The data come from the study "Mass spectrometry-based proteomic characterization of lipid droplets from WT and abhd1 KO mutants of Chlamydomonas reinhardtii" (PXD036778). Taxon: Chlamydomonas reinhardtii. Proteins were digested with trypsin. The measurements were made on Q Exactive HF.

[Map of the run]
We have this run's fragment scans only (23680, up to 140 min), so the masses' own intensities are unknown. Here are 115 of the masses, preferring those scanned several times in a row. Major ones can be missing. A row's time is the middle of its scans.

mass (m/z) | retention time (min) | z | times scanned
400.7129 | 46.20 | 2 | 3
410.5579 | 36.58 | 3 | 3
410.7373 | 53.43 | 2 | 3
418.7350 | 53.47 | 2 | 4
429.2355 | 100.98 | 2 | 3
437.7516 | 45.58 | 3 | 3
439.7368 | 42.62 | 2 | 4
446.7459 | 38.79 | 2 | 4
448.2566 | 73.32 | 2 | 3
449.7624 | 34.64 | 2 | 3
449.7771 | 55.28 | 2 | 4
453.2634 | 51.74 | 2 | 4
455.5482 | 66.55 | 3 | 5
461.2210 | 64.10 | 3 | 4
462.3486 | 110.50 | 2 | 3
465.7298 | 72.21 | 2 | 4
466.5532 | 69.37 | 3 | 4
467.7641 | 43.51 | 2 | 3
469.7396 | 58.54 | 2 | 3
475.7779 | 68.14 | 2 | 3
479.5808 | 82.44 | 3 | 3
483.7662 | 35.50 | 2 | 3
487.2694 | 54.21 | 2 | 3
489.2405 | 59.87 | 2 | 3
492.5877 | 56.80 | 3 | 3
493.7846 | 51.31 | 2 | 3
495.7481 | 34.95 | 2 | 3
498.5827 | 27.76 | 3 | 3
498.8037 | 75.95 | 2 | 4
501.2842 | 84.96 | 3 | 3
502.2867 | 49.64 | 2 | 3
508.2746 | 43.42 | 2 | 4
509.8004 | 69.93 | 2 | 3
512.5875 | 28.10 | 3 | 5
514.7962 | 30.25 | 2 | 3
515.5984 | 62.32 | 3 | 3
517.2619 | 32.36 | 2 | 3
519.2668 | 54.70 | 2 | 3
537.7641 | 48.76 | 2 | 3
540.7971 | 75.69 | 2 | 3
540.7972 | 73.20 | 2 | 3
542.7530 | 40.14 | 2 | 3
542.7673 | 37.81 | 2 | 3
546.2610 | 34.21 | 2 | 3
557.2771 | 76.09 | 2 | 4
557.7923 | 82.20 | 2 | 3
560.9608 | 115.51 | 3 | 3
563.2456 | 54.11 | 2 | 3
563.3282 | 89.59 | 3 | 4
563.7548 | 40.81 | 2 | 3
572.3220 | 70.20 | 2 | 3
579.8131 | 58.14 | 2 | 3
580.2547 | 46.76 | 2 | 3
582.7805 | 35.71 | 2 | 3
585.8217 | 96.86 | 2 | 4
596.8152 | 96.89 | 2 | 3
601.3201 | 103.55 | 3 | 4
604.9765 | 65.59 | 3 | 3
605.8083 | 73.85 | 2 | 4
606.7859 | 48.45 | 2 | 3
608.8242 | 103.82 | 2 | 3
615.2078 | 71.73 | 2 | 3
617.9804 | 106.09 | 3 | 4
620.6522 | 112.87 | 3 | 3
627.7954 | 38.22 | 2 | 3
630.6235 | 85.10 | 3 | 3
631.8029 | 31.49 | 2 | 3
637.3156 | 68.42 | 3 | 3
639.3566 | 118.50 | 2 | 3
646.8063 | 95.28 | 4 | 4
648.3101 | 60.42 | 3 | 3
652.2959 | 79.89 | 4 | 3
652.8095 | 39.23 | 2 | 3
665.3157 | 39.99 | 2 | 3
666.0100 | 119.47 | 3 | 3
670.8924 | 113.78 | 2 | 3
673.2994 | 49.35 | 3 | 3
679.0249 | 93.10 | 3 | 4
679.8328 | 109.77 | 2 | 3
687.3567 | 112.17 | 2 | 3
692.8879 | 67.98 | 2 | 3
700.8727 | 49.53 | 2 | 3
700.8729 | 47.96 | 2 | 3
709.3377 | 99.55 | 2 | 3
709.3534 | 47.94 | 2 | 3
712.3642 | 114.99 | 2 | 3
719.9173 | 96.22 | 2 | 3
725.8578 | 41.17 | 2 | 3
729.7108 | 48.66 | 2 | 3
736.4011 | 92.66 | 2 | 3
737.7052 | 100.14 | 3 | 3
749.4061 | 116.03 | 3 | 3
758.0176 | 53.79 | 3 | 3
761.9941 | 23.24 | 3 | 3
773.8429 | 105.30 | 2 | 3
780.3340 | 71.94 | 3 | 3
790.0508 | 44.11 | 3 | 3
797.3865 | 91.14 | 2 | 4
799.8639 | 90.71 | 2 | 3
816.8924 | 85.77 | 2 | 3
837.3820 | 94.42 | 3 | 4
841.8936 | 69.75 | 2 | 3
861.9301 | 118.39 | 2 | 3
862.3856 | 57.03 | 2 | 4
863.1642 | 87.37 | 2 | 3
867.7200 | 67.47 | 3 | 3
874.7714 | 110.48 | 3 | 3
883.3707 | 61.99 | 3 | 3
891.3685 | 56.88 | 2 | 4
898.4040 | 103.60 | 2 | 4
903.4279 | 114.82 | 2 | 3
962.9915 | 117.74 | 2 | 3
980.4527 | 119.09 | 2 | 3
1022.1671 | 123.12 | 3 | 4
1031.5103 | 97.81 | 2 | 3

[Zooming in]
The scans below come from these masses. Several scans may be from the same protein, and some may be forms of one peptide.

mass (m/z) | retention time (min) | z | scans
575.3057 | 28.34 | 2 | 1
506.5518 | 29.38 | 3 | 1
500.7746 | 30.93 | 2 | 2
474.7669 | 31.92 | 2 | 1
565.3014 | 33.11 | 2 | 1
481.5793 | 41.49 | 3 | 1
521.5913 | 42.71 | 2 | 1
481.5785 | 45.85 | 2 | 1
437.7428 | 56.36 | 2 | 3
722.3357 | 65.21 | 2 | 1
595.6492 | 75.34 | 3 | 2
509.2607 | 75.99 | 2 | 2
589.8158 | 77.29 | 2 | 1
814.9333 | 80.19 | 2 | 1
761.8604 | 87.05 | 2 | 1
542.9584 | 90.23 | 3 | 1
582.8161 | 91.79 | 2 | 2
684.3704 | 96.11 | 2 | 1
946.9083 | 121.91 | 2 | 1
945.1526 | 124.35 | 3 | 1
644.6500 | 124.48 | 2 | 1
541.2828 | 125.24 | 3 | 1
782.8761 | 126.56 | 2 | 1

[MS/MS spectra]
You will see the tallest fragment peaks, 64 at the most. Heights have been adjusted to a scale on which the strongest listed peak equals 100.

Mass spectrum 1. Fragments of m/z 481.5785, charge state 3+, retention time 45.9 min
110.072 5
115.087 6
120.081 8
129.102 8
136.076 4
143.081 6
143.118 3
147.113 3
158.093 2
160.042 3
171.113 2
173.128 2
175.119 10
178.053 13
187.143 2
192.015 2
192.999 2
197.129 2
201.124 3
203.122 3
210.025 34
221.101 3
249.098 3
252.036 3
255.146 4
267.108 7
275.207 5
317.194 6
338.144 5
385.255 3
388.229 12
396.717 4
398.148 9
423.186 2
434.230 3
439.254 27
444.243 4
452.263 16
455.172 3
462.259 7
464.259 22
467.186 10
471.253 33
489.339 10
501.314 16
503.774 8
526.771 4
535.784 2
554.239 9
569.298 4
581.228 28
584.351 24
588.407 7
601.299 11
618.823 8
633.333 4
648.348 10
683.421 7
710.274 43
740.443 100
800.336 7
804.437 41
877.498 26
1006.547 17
Ions assigned: 175.119 y1; 317.194 y3; 388.229 y4; 501.314 y5; 648.348 y6; 804.437 y8; 471.253 y9++; 535.784 y10++; 601.299 y11++; 143.081 b2; 158.093 y1-NH3; 584.351 y6-CH4SO; 683.421 y7-CH4SO; 740.443 y8-CH4SO; 877.498 y9-CH4SO; 439.254 y9-CH4SO++; 1006.547 y10-CH4SO; 503.774 y10-CH4SO++; 526.771 y10-H2O++; 569.298 y11-CH4SO++; 115.087 a2; 398.148 internal MEH; 455.172 internal MEHG; 110.072 imm(H)
Peptide: AAVMEHGVM[Oxidation]LAAAR (secure, 99%)

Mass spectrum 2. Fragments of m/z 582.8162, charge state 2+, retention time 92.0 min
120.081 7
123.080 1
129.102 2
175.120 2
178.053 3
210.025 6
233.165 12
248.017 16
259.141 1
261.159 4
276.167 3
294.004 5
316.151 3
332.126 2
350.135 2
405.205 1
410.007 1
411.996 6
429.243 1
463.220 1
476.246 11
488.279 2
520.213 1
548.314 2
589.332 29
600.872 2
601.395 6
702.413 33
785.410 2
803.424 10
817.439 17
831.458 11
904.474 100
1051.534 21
Ions assigned: 276.167 y2; 405.205 y3; 476.246 y4; 589.332 y5; 702.413 y6; 817.439 y7; 904.474 y8; 1051.534 y9; 261.159 b2; 463.220 b4; 259.141 y2-NH3; 233.165 a2; 316.151 internal SDI; 332.126 internal FSD-H2O; 350.135 internal FSD; 120.081 imm(F)
Peptide: LFSDIIAERT (secure, 99%)

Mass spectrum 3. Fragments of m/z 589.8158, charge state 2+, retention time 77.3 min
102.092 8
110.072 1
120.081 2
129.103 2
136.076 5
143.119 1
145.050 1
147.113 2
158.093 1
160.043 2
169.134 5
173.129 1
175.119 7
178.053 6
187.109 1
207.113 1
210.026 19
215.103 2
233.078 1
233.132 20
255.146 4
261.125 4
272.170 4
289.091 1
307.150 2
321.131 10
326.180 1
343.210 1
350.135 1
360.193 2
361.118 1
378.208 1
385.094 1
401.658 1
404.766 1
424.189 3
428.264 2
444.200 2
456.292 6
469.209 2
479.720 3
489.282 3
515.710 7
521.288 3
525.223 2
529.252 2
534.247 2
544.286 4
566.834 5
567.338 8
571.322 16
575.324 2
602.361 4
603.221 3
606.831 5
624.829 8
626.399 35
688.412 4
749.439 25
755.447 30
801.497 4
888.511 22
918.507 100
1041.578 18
Ions assigned: 175.119 y1; 272.170 y2; 343.210 y3; 456.292 y4; 626.399 y6; 755.447 y7; 918.507 y8; 261.125 b2; 424.189 b3; 158.093 y1-NH3; 255.146 y2-NH3; 326.180 y3-NH3; 360.193 b3-CH4SO; 233.132 a2; 350.135 internal YEG; 136.076 imm(Y)
Peptide: M[Oxidation]IYEGILAPR (secure, 99%)
Probable second peptide in the scan: TGIRFLLSNR, charge 2, m/z 588.85; its peaks: 428.264 b4; 489.282 y4; 602.361 y5; 688.412 b6; 801.497 b7

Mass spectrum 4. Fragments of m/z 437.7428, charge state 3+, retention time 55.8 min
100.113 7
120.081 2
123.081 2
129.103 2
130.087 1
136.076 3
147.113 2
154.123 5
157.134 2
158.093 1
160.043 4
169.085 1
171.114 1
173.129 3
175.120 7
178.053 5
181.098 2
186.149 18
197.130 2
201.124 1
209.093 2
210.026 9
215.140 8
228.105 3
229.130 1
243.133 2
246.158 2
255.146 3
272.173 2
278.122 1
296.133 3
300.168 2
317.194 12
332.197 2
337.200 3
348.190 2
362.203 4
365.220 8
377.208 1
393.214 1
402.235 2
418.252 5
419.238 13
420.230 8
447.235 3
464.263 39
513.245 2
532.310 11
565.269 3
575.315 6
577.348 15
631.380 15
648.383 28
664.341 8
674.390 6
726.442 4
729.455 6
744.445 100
Ions assigned: no ion series assigned
Peptide: not identified

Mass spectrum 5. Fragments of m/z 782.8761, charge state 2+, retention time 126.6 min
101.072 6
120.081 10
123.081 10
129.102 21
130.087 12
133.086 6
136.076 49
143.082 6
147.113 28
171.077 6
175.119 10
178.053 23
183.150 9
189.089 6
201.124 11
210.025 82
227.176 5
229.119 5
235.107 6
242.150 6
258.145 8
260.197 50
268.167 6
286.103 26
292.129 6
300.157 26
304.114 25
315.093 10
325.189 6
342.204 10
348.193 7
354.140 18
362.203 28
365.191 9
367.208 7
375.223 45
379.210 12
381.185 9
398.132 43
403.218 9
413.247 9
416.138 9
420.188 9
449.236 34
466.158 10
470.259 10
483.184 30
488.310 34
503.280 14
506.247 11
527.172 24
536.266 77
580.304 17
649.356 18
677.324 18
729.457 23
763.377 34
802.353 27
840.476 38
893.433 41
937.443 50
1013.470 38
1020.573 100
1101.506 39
Ions assigned: 147.113 y1; 260.197 y2; 375.223 y3; 354.140 b3; 483.184 b4; 129.102 y1-H2O; 130.087 y1-NH3; 466.158 b4-NH3; 101.072 imm(Q); 136.076 imm(Y)
Peptide: [Gln->pyro-Glu]-QNQEYQRLM[Oxidation]DIK (uncertain, 45%)

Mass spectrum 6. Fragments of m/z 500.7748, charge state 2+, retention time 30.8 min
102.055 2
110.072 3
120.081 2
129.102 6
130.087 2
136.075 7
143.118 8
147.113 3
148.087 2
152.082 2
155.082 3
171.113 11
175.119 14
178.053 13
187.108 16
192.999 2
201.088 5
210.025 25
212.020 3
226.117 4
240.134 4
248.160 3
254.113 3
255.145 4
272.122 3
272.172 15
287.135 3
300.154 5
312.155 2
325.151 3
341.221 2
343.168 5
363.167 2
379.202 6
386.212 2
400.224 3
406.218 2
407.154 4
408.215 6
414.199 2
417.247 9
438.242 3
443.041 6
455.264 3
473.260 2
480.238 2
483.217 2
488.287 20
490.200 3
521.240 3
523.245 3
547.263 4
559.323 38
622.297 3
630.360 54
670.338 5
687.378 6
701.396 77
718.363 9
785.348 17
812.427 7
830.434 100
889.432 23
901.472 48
Ions assigned: 175.119 y1; 417.247 y3; 488.287 y4; 559.323 y5; 630.360 y6; 701.396 y7; 830.434 y8; 901.472 y9; 171.113 b2; 300.154 b3; 287.135 y2-NH3; 400.224 y3-NH3; 812.427 y8-H2O; 143.118 a2; 201.088 internal AE; 254.113 internal AEA-H2O; 272.122 internal AEA; 102.055 imm(E)
Peptide: VAEAAAAIER (secure, 99%)

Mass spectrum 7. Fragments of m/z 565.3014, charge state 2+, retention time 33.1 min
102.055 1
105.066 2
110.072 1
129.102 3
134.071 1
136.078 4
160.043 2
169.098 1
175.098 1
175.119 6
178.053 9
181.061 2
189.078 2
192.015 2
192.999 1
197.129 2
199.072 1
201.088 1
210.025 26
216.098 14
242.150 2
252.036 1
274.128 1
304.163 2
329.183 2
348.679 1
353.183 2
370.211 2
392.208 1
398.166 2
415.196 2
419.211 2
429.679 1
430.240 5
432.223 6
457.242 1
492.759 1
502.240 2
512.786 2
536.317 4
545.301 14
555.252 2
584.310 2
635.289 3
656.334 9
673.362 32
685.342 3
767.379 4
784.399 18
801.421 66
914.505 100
Ions assigned: 175.119 y1; 304.163 y2; 432.223 y3; 545.301 y4; 673.362 y5; 801.421 y6; 914.505 y7; 216.098 b2; 329.183 b3; 457.242 b4; 415.196 y3-NH3; 656.334 y5-NH3; 784.399 y6-NH3; 392.208 y6-H2O++; 512.786 y8-H2O++; 199.072 b2-NH3; 242.150 internal QL; 370.211 internal QLQ; 102.055 imm(E)
Peptide: SQLQQLQER (secure, 99%)

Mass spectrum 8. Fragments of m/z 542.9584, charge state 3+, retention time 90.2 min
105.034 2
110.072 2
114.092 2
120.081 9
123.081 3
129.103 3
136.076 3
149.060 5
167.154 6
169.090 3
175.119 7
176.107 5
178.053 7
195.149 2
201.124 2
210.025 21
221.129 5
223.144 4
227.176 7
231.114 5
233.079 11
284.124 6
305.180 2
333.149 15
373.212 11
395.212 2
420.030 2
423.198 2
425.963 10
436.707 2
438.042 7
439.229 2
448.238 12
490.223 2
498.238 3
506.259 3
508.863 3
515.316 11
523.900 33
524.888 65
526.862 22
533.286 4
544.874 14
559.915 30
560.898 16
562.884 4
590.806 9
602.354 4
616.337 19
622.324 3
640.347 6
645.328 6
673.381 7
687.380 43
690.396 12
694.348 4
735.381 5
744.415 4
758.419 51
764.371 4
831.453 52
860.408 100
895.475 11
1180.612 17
Ions assigned: 175.119 y1; 616.337 y6; 687.380 y7; 758.419 y8; 895.475 y9; 448.238 y9++; 533.286 y11++; 1180.612 y12; 590.806 y12++; 640.347 y13++; 506.259 b10++; 439.229 y9-H2O++; 231.114 b2-H2O; 221.129 a2; 423.198 internal N[Deamidated]GLH; 110.072 imm(H); 120.081 imm(F)
Peptide: FTVVN[Deamidated]GLHAAAVVGDR (secure, 98%)

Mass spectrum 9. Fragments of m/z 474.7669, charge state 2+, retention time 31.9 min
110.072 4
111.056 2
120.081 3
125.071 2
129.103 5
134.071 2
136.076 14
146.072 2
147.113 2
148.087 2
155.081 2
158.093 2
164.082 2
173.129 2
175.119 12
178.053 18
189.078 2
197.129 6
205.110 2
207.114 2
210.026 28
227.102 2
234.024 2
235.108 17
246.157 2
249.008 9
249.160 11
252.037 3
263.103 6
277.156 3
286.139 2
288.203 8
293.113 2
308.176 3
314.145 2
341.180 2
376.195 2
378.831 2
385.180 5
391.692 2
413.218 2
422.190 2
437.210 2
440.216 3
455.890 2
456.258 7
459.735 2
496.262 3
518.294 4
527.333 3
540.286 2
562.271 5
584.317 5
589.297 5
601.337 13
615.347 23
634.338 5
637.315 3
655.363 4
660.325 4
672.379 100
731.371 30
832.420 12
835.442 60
Ions assigned: 175.119 y1; 288.203 y2; 601.337 y5; 672.379 y6; 835.442 y7; 277.156 b2; 158.093 y1-NH3; 456.258 y4-NH3; 584.317 y5-NH3; 249.160 a2; 207.114 internal YA-CO; 235.108 internal YA; 314.145 internal AQN; 385.180 internal AQNA; 136.076 imm(Y)
Peptide: IYAQNAIR (secure, 99%)

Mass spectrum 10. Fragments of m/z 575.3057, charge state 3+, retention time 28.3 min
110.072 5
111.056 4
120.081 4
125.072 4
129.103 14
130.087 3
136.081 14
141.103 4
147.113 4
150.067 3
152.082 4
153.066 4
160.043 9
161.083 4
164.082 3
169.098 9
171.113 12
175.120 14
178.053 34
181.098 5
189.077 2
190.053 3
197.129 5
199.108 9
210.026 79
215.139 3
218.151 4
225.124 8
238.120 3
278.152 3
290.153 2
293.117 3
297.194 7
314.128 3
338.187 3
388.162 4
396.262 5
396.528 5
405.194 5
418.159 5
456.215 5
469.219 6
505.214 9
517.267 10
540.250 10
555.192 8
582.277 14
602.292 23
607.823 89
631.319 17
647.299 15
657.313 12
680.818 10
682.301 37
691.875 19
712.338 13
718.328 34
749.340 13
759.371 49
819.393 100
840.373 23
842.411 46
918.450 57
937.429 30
Ions assigned: 147.113 y1; 218.151 y2; 647.299 y7; 718.328 y8; 819.393 y9; 918.450 y10; 607.823 y13++; 691.875 y15++; 129.103 y1-H2O; 130.087 y1-NH3; 125.072 b2-H2O; 297.194 internal PAK; 396.262 internal PAKV
Peptide: AAPTPAPAKVTAGDDAAAK picked at isotope +1 (probable, 90%)

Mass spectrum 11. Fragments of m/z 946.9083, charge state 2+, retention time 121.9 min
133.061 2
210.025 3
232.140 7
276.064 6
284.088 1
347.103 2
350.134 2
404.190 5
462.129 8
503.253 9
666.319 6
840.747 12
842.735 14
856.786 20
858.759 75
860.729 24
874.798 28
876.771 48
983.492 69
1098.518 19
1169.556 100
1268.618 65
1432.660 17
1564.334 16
Ions assigned: 232.140 y2; 404.190 y4; 503.253 y5; 666.319 y6; 983.492 y9; 1098.518 y10; 1169.556 y11; 1268.618 y12; 276.064 b2; 462.129 b4; 347.103 internal C[Carbamidomethyl]EG; 350.134 internal EGY
Peptide: DC[Carbamidomethyl]EGYVADGLFYVGDGR (secure, 99%)

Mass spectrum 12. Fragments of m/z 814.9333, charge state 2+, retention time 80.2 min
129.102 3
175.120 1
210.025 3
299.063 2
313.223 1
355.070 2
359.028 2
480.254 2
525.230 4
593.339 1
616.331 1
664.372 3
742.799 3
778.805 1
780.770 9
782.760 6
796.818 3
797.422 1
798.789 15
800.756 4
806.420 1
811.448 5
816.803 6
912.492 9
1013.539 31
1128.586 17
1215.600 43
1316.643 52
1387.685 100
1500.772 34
Ions assigned: 175.120 y1; 480.254 y4; 593.339 y5; 664.372 y6; 811.448 y7; 912.492 y8; 1013.539 y9; 1215.600 y11; 1316.643 y12; 1387.685 y13; 1500.772 y14; 313.223 b3; 616.331 b6; 806.420 precursor-NH3++
Peptide: KLATSDTTFALAYAR (secure, 99%)

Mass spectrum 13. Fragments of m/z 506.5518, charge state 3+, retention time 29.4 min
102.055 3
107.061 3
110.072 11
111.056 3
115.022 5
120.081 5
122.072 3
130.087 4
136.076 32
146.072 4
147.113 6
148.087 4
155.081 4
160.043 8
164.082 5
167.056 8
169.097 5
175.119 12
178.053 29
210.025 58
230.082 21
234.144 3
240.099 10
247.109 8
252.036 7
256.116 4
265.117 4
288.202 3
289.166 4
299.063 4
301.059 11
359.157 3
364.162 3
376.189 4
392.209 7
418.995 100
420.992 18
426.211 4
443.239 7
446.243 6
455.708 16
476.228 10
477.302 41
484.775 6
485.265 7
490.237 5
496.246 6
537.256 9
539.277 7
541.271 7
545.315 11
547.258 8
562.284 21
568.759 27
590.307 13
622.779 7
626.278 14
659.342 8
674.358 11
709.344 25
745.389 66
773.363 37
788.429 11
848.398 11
Ions assigned: 147.113 y1; 234.144 y2; 626.278 y6; 773.363 y7; 455.708 y8++; 568.759 y10++; 130.087 y1-NH3; 562.284 y6-CH4SO; 247.109 b2-CH4SO; 102.055 imm(E); 110.072 imm(H); 120.081 imm(F); 136.076 imm(Y)
Peptide: YM[Oxidation]APEHFSGTM[Oxidation]SK (secure, 99%)

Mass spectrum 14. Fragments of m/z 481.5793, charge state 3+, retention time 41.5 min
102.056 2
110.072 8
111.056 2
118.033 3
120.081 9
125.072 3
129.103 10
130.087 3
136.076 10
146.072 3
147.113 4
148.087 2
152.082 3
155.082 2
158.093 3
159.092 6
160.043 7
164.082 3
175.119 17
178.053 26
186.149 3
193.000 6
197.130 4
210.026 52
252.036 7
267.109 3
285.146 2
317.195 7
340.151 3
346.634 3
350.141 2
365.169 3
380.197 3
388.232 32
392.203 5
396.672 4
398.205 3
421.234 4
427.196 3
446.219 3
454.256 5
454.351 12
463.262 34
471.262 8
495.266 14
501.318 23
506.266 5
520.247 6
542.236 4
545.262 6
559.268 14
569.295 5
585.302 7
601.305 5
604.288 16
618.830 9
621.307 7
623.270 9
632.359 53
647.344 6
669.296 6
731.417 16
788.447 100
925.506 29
Same precursor as scan 1, but 4 min earlier. A modification may sit on another residue here, which would move the fragments between the two sites. The peaks in common include that scan's y1, y3, y4, y5 and y11++.
Ions assigned: 175.119 y1; 317.195 y3; 388.232 y4; 501.318 y5; 632.359 y6; 731.417 y7; 788.447 y8; 925.506 y9; 463.262 y9++; 601.305 y11++; 158.093 y1-NH3; 569.295 y11-CH4SO++; 125.072 b2-H2O; 267.109 internal EH; 102.056 imm(E); 110.072 imm(H)
Peptide: AAVM[Oxidation]EHGVMLAAAR (secure, 99%)

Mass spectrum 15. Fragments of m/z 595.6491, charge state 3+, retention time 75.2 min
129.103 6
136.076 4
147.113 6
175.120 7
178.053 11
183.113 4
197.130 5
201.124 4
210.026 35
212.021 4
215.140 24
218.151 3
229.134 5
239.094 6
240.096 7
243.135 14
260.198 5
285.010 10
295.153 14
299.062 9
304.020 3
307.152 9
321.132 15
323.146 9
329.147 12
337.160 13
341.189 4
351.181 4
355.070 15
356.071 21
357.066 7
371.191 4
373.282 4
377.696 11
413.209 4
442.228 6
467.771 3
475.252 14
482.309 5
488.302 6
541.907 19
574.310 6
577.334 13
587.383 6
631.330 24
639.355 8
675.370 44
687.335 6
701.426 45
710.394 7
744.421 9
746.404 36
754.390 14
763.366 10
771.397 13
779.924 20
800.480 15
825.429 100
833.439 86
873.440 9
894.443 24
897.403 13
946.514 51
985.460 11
Ions assigned: 147.113 y1; 260.198 y2; 373.282 y3; 488.302 y4; 587.383 y5; 701.426 y6; 800.480 y7; 639.355 b6; 710.394 b7; 825.429 b8; 413.209 b8++; 985.460 b9; 763.366 b14++; 129.103 y1-H2O; 329.147 internal NVD; 442.228 internal NVDL
Peptide: APLRNSADC[Carbamidomethyl]VNVDLLK (secure, 99%)

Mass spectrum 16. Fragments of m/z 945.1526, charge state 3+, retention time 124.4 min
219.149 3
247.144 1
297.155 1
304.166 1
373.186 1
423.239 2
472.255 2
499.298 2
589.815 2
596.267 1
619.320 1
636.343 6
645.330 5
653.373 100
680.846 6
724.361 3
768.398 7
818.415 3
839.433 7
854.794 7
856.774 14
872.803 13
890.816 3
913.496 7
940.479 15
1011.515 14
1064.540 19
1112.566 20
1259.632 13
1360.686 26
Ions assigned: 499.298 y4; 653.373 y6; 768.398 y7; 839.433 y8; 940.479 y9; 1011.515 y10; 1112.566 y11; 1259.632 y12; 247.144 b2; 304.166 b3; 1064.540 b10; 645.330 b12++; 1360.686 b13; 680.846 b13++; 636.343 y6-NH3; 619.320 b6-H2O; 219.149 a2; 297.155 internal PQA; 596.267 internal PSDPQA
Peptide: FVGFSVKPSDPQAITFTATADPGPLNR (secure, 99%)

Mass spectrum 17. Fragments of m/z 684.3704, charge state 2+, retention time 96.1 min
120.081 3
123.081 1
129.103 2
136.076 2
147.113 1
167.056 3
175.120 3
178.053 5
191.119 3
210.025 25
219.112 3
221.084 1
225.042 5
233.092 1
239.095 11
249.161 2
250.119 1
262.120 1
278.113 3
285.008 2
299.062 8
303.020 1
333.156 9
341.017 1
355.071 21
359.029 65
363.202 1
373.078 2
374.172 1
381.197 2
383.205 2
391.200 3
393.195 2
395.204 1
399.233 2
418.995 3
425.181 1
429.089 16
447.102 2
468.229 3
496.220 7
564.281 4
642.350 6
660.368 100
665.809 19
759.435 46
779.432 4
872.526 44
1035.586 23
Ions assigned: 175.120 y1; 363.202 y3; 660.368 y6; 759.435 y7; 872.526 y8; 1035.586 y9; 219.112 b2; 333.156 b3; 496.220 b4; 642.350 y6-H2O; 191.119 a2; 250.119 internal NY-CO; 262.120 internal FN; 278.113 internal NY; 391.200 internal NYL; 425.181 internal FNY; 120.081 imm(F); 136.076 imm(Y)
Peptide: AFNYLVPVTTSR (secure, 99%)

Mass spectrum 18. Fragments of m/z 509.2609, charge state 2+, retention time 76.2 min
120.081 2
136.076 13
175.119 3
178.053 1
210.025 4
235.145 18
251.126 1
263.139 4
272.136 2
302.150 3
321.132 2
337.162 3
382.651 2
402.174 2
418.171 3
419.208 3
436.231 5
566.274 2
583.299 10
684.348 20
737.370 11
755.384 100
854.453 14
Ions assigned: 175.119 y1; 436.231 y3; 583.299 y4; 684.348 y5; 755.384 y6; 854.453 y7; 263.139 b2; 272.136 y2-NH3; 419.208 y3-NH3; 566.274 y4-NH3; 737.370 y6-H2O; 235.145 a2; 120.081 imm(F); 136.076 imm(Y)
Peptide: YVATFFNR (secure, 99%)

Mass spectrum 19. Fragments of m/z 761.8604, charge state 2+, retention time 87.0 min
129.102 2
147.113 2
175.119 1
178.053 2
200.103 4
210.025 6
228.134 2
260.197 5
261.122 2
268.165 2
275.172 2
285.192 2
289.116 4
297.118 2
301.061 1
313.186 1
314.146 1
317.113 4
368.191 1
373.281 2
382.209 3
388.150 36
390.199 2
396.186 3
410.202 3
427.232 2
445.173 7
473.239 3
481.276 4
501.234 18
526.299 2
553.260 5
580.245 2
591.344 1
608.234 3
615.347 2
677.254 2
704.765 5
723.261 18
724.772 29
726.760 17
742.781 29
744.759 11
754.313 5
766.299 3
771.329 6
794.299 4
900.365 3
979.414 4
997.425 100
Ions assigned: 147.113 y1; 275.172 y3; 390.199 y4; 553.260 y5; 771.329 y6; 900.365 y7; 997.425 y8; 200.103 b3; 313.186 b4; 427.232 b5; 526.299 b6; 129.102 y1-H2O; 754.313 y6-NH3; 979.414 y8-H2O; 410.202 b5-NH3; 285.192 a4; 445.173 internal PEW[Dioxidation]; 608.234 internal PEW[Dioxidation]Y; 723.261 internal PEW[Dioxidation]YD; 794.299 internal PEW[Dioxidation]YDA
Peptide: AGALNVPEW[Dioxidation]YDAGK (probable, 90%)

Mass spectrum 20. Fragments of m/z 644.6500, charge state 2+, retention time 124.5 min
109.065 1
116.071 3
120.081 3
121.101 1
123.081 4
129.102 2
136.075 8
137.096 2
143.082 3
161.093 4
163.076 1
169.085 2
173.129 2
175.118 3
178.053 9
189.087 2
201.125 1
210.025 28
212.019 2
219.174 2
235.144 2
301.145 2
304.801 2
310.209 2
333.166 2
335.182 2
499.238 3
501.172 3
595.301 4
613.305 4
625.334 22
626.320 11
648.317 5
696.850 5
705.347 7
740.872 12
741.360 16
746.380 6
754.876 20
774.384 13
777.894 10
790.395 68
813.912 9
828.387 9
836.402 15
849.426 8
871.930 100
Ions assigned: no ion series assigned
Peptide: none found

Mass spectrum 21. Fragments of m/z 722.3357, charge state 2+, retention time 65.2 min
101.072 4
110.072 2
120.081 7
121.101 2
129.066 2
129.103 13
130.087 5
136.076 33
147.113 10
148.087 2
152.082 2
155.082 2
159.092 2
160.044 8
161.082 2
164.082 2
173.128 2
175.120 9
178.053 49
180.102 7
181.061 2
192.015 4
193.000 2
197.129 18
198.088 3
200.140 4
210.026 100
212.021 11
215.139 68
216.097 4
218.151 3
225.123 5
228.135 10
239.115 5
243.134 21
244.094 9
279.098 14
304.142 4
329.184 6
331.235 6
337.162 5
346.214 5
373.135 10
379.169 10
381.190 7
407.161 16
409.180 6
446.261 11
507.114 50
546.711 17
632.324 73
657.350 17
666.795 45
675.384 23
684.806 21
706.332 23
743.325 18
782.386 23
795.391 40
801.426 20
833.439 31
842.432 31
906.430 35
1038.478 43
Ions assigned: 147.113 y1; 331.235 y3; 446.261 y4; 632.324 y6; 795.391 y7; 1038.478 y9; 243.134 b2; 129.103 y1-H2O; 130.087 y1-NH3; 906.430 y8-NH3; 225.123 b2-H2O; 215.139 a2; 373.135 internal GEDA; 101.072 imm(Q); 136.076 imm(Y)
Peptide: EIYDQYGEDAIK (secure, 98%)

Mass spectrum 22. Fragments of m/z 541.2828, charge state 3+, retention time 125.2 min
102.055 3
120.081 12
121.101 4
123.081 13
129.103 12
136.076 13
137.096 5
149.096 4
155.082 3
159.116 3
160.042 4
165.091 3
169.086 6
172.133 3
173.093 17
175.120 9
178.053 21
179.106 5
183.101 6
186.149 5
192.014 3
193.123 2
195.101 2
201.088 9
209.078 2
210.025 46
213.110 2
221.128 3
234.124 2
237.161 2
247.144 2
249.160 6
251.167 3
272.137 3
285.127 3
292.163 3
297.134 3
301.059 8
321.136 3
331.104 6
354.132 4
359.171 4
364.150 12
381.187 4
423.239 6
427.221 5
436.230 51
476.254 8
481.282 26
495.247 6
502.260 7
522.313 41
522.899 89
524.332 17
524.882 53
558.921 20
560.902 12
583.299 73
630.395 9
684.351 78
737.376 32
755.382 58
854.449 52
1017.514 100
Relative to scan 18, the neutral mass is about 604.32 Da heavier. Recurring here: that scan's y1, y3, y4, y5, y6 and y7.
Ions assigned: 175.120 y1; 436.230 y3; 583.299 y4; 684.351 y5; 755.382 y6; 854.449 y7; 1017.514 y8; 201.088 b2; 364.150 b3; 272.137 y2-NH3; 737.376 y6-H2O; 173.093 a2; 292.163 internal KY; 102.055 imm(E); 120.081 imm(F); 136.076 imm(Y)
Peptide: AEYIKYVATFFNR (secure, 99%)

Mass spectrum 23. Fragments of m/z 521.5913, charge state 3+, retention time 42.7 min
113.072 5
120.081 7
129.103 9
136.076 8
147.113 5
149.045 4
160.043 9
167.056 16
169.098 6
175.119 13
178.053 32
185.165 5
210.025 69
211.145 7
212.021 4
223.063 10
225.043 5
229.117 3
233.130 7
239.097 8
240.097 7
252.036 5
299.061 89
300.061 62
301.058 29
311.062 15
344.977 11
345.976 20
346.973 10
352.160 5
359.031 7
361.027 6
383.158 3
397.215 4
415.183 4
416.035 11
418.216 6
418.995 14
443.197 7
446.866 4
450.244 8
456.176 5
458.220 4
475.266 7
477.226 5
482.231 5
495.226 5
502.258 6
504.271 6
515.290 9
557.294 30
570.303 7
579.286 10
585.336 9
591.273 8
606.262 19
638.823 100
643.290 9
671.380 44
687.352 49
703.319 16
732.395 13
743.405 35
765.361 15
Ions assigned: no ion series assigned
Peptide: no confident match

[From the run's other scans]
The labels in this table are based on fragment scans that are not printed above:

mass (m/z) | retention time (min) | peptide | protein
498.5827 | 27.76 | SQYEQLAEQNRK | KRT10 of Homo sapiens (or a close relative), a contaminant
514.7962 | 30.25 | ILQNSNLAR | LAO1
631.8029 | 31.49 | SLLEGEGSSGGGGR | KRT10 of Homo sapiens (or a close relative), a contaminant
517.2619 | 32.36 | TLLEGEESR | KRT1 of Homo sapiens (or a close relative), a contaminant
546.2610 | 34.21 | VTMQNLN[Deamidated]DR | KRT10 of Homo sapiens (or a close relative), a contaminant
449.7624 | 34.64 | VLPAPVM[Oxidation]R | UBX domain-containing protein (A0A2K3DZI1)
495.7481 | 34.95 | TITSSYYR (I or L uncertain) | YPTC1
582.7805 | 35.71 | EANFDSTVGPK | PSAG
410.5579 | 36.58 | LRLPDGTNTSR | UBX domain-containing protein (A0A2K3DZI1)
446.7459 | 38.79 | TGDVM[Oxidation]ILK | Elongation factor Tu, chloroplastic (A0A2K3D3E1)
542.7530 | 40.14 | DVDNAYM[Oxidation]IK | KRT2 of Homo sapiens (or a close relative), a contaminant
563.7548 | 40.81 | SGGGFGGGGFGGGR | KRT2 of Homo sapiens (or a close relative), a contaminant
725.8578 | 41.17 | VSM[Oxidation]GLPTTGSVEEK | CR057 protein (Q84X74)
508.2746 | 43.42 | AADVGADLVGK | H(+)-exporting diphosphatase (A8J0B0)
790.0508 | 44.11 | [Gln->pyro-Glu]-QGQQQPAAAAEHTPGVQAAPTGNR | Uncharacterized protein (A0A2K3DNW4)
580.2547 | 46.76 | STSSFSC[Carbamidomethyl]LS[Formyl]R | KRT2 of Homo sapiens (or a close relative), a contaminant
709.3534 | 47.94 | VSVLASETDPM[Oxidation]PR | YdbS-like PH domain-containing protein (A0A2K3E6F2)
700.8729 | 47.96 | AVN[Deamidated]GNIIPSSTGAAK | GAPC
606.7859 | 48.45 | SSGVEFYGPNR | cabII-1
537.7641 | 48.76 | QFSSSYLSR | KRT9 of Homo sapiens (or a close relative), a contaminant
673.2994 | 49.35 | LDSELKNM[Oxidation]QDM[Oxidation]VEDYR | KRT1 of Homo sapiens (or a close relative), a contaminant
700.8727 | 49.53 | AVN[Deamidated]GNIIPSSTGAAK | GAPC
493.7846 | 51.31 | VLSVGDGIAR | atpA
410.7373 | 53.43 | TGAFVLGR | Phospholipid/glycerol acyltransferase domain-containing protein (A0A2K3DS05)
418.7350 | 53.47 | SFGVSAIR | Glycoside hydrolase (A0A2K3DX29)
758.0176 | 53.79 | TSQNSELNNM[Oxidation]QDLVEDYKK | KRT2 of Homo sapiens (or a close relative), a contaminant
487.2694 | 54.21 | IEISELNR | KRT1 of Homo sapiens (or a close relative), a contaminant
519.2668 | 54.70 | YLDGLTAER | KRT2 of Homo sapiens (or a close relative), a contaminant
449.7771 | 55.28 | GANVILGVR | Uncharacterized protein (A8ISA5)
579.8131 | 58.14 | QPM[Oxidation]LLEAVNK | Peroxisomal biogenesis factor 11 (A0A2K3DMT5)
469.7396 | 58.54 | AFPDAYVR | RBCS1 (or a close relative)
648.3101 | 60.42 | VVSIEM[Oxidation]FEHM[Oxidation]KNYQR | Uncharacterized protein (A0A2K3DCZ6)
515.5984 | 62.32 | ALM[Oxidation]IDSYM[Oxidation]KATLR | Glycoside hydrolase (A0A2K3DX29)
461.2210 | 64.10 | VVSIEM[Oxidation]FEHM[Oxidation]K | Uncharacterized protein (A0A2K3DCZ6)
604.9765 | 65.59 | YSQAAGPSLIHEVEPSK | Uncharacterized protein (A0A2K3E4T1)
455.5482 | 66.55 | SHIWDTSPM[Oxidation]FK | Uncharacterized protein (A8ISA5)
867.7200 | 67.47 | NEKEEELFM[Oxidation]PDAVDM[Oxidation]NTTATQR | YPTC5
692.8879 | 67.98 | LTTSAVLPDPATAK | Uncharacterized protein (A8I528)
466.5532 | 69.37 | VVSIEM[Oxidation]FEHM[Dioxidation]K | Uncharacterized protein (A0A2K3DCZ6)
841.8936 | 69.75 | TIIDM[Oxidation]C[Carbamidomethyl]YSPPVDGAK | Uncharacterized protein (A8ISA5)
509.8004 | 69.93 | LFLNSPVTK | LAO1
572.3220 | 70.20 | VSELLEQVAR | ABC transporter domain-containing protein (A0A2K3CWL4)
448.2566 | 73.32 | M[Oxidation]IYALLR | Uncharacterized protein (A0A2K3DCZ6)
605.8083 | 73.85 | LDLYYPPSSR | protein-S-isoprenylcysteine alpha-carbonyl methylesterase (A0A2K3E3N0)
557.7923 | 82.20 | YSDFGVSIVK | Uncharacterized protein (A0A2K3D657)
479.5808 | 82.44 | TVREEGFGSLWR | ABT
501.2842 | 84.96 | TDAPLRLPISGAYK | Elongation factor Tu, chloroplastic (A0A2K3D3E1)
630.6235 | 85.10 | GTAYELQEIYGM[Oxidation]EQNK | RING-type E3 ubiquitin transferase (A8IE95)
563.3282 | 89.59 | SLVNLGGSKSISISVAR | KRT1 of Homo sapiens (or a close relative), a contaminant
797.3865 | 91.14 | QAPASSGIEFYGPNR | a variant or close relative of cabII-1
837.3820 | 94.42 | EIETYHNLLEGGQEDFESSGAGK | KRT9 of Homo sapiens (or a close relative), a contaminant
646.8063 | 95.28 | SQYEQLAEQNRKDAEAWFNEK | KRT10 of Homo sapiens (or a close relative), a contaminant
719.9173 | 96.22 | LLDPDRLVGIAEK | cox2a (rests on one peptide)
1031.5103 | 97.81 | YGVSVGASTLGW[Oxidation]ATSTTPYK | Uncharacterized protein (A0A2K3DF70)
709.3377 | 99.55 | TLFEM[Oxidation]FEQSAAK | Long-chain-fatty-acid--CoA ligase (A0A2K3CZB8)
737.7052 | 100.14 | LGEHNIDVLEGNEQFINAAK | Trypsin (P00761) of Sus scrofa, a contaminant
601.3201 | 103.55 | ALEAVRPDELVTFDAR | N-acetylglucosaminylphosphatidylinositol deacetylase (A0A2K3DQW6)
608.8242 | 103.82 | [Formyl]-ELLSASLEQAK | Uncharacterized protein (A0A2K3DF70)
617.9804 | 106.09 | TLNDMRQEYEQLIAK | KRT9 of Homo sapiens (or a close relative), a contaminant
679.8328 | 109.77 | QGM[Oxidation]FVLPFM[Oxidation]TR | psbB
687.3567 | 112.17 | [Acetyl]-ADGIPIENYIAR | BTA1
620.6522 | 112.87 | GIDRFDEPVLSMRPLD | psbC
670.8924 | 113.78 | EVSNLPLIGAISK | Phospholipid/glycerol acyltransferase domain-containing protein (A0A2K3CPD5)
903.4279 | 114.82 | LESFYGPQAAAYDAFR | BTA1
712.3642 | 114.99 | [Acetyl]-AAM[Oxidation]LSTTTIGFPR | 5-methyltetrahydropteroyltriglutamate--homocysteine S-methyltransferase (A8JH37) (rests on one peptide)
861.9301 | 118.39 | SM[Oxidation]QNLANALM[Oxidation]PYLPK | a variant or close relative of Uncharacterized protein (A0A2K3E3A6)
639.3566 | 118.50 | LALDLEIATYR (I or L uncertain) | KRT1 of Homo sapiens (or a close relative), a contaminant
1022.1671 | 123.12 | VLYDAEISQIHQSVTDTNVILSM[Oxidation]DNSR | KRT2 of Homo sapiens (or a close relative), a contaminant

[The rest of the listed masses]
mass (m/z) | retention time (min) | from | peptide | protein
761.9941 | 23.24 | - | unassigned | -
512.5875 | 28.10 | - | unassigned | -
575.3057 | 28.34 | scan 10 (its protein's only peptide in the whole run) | AAPTPAPAKVTAGDDAAAK picked at isotope +1 | Uncharacterized protein (A0A2K3CRC2) (rests on one peptide)
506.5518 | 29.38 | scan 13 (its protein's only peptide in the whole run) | YM[Oxidation]APEHFSGTM[Oxidation]SK | Protein kinase domain-containing protein (A0A2K3CZC6) (rests on one peptide)
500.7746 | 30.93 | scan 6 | VAEAAAAIER | UBX domain-containing protein (A0A2K3DZI1)
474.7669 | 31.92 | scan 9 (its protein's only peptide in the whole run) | IYAQNAIR | Uncharacterized protein (A8IRR6) (rests on one peptide)
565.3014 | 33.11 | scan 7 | SQLQQLQER | Disease resistance R13L4/SHOC-2-like LRR domain-containing protein (A0A2K3DUZ3)
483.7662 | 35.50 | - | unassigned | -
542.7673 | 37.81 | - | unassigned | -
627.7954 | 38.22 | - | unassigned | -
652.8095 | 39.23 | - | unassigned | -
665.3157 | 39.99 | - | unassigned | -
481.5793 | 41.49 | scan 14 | AAVM[Oxidation]EHGVMLAAAR | UBX domain-containing protein (A0A2K3DZI1)
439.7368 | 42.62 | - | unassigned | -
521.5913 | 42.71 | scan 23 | unassigned | -
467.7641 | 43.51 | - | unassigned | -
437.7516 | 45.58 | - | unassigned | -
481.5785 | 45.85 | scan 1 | AAVMEHGVM[Oxidation]LAAAR | UBX domain-containing protein (A0A2K3DZI1)
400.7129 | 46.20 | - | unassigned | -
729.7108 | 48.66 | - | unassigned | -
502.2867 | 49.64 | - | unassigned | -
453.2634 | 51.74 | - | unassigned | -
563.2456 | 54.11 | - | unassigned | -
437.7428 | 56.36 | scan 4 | unassigned | -
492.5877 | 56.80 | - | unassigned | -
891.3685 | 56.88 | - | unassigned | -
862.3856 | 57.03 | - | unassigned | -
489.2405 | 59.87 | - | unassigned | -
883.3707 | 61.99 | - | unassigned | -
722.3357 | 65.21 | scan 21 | EIYDQYGEDAIK | DnaJ-like protein (A0A2K3CNY6)
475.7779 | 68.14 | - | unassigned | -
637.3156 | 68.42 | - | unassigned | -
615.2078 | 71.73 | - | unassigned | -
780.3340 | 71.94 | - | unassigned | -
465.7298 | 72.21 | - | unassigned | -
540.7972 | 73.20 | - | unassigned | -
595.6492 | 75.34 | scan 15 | APLRNSADC[Carbamidomethyl]VNVDLLK | Flagellar associated protein (A0A2K3E0J7)
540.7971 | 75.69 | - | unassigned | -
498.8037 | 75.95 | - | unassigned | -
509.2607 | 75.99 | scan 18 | YVATFFNR | Flagellar associated protein (A0A2K3E0J7)
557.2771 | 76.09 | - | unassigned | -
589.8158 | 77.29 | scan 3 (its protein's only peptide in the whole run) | M[Oxidation]IYEGILAPR | HVA22-like protein (A0A2K3DXH2) (rests on one peptide)
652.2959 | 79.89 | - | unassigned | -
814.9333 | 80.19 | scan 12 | KLATSDTTFALAYAR | Uncharacterized protein (A8I528)
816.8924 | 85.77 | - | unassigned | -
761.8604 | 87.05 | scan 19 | AGALNVPEW[Dioxidation]YDAGK | LhcI-4
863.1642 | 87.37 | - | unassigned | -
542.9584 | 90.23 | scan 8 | FTVVN[Deamidated]GLHAAAVVGDR | UBX domain-containing protein (A0A2K3DZI1)
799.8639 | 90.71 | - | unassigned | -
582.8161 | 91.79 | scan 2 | LFSDIIAERT | Complex III subunit 9 (A8JC51)
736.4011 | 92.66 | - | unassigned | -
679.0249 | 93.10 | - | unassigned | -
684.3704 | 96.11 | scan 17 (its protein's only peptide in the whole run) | AFNYLVPVTTSR | DUF676 domain-containing protein (A0A2K3CXK5) (rests on one peptide)
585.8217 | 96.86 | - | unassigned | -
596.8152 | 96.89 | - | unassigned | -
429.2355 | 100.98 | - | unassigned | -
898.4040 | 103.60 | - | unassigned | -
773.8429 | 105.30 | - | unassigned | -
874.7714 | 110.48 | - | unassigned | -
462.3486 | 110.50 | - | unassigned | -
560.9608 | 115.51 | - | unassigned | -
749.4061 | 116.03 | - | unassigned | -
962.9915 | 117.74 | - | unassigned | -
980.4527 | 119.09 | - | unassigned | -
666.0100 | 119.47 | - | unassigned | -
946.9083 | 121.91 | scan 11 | DC[Carbamidomethyl]EGYVADGLFYVGDGR | Ammonium transporter (A8HSA2)
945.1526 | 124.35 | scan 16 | FVGFSVKPSDPQAITFTATADPGPLNR | Flagellar associated protein (A0A2K3E0J7)
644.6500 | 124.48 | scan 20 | unassigned | -
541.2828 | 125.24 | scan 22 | AEYIKYVATFFNR | Flagellar associated protein (A0A2K3E0J7)
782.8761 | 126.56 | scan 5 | [Gln->pyro-Glu]-QNQEYQRLM[Oxidation]DIK (only a guess) | -

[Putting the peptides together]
- Scans 1, 6, 8 and 14: 3 peptides of UBX domain-containing protein (CHLRE_03g200100v5, A0A2K3DZI1). These scans cover residues 147-162, 330-343 and 409-418 of its 517 residues.
- Scans 15, 16, 18 and 22: 4 peptides of Flagellar associated protein (CHLRE_02g081050v5, A0A2K3E0J7). These scans cover residues 21-36 and 178-217 of its 529 residues.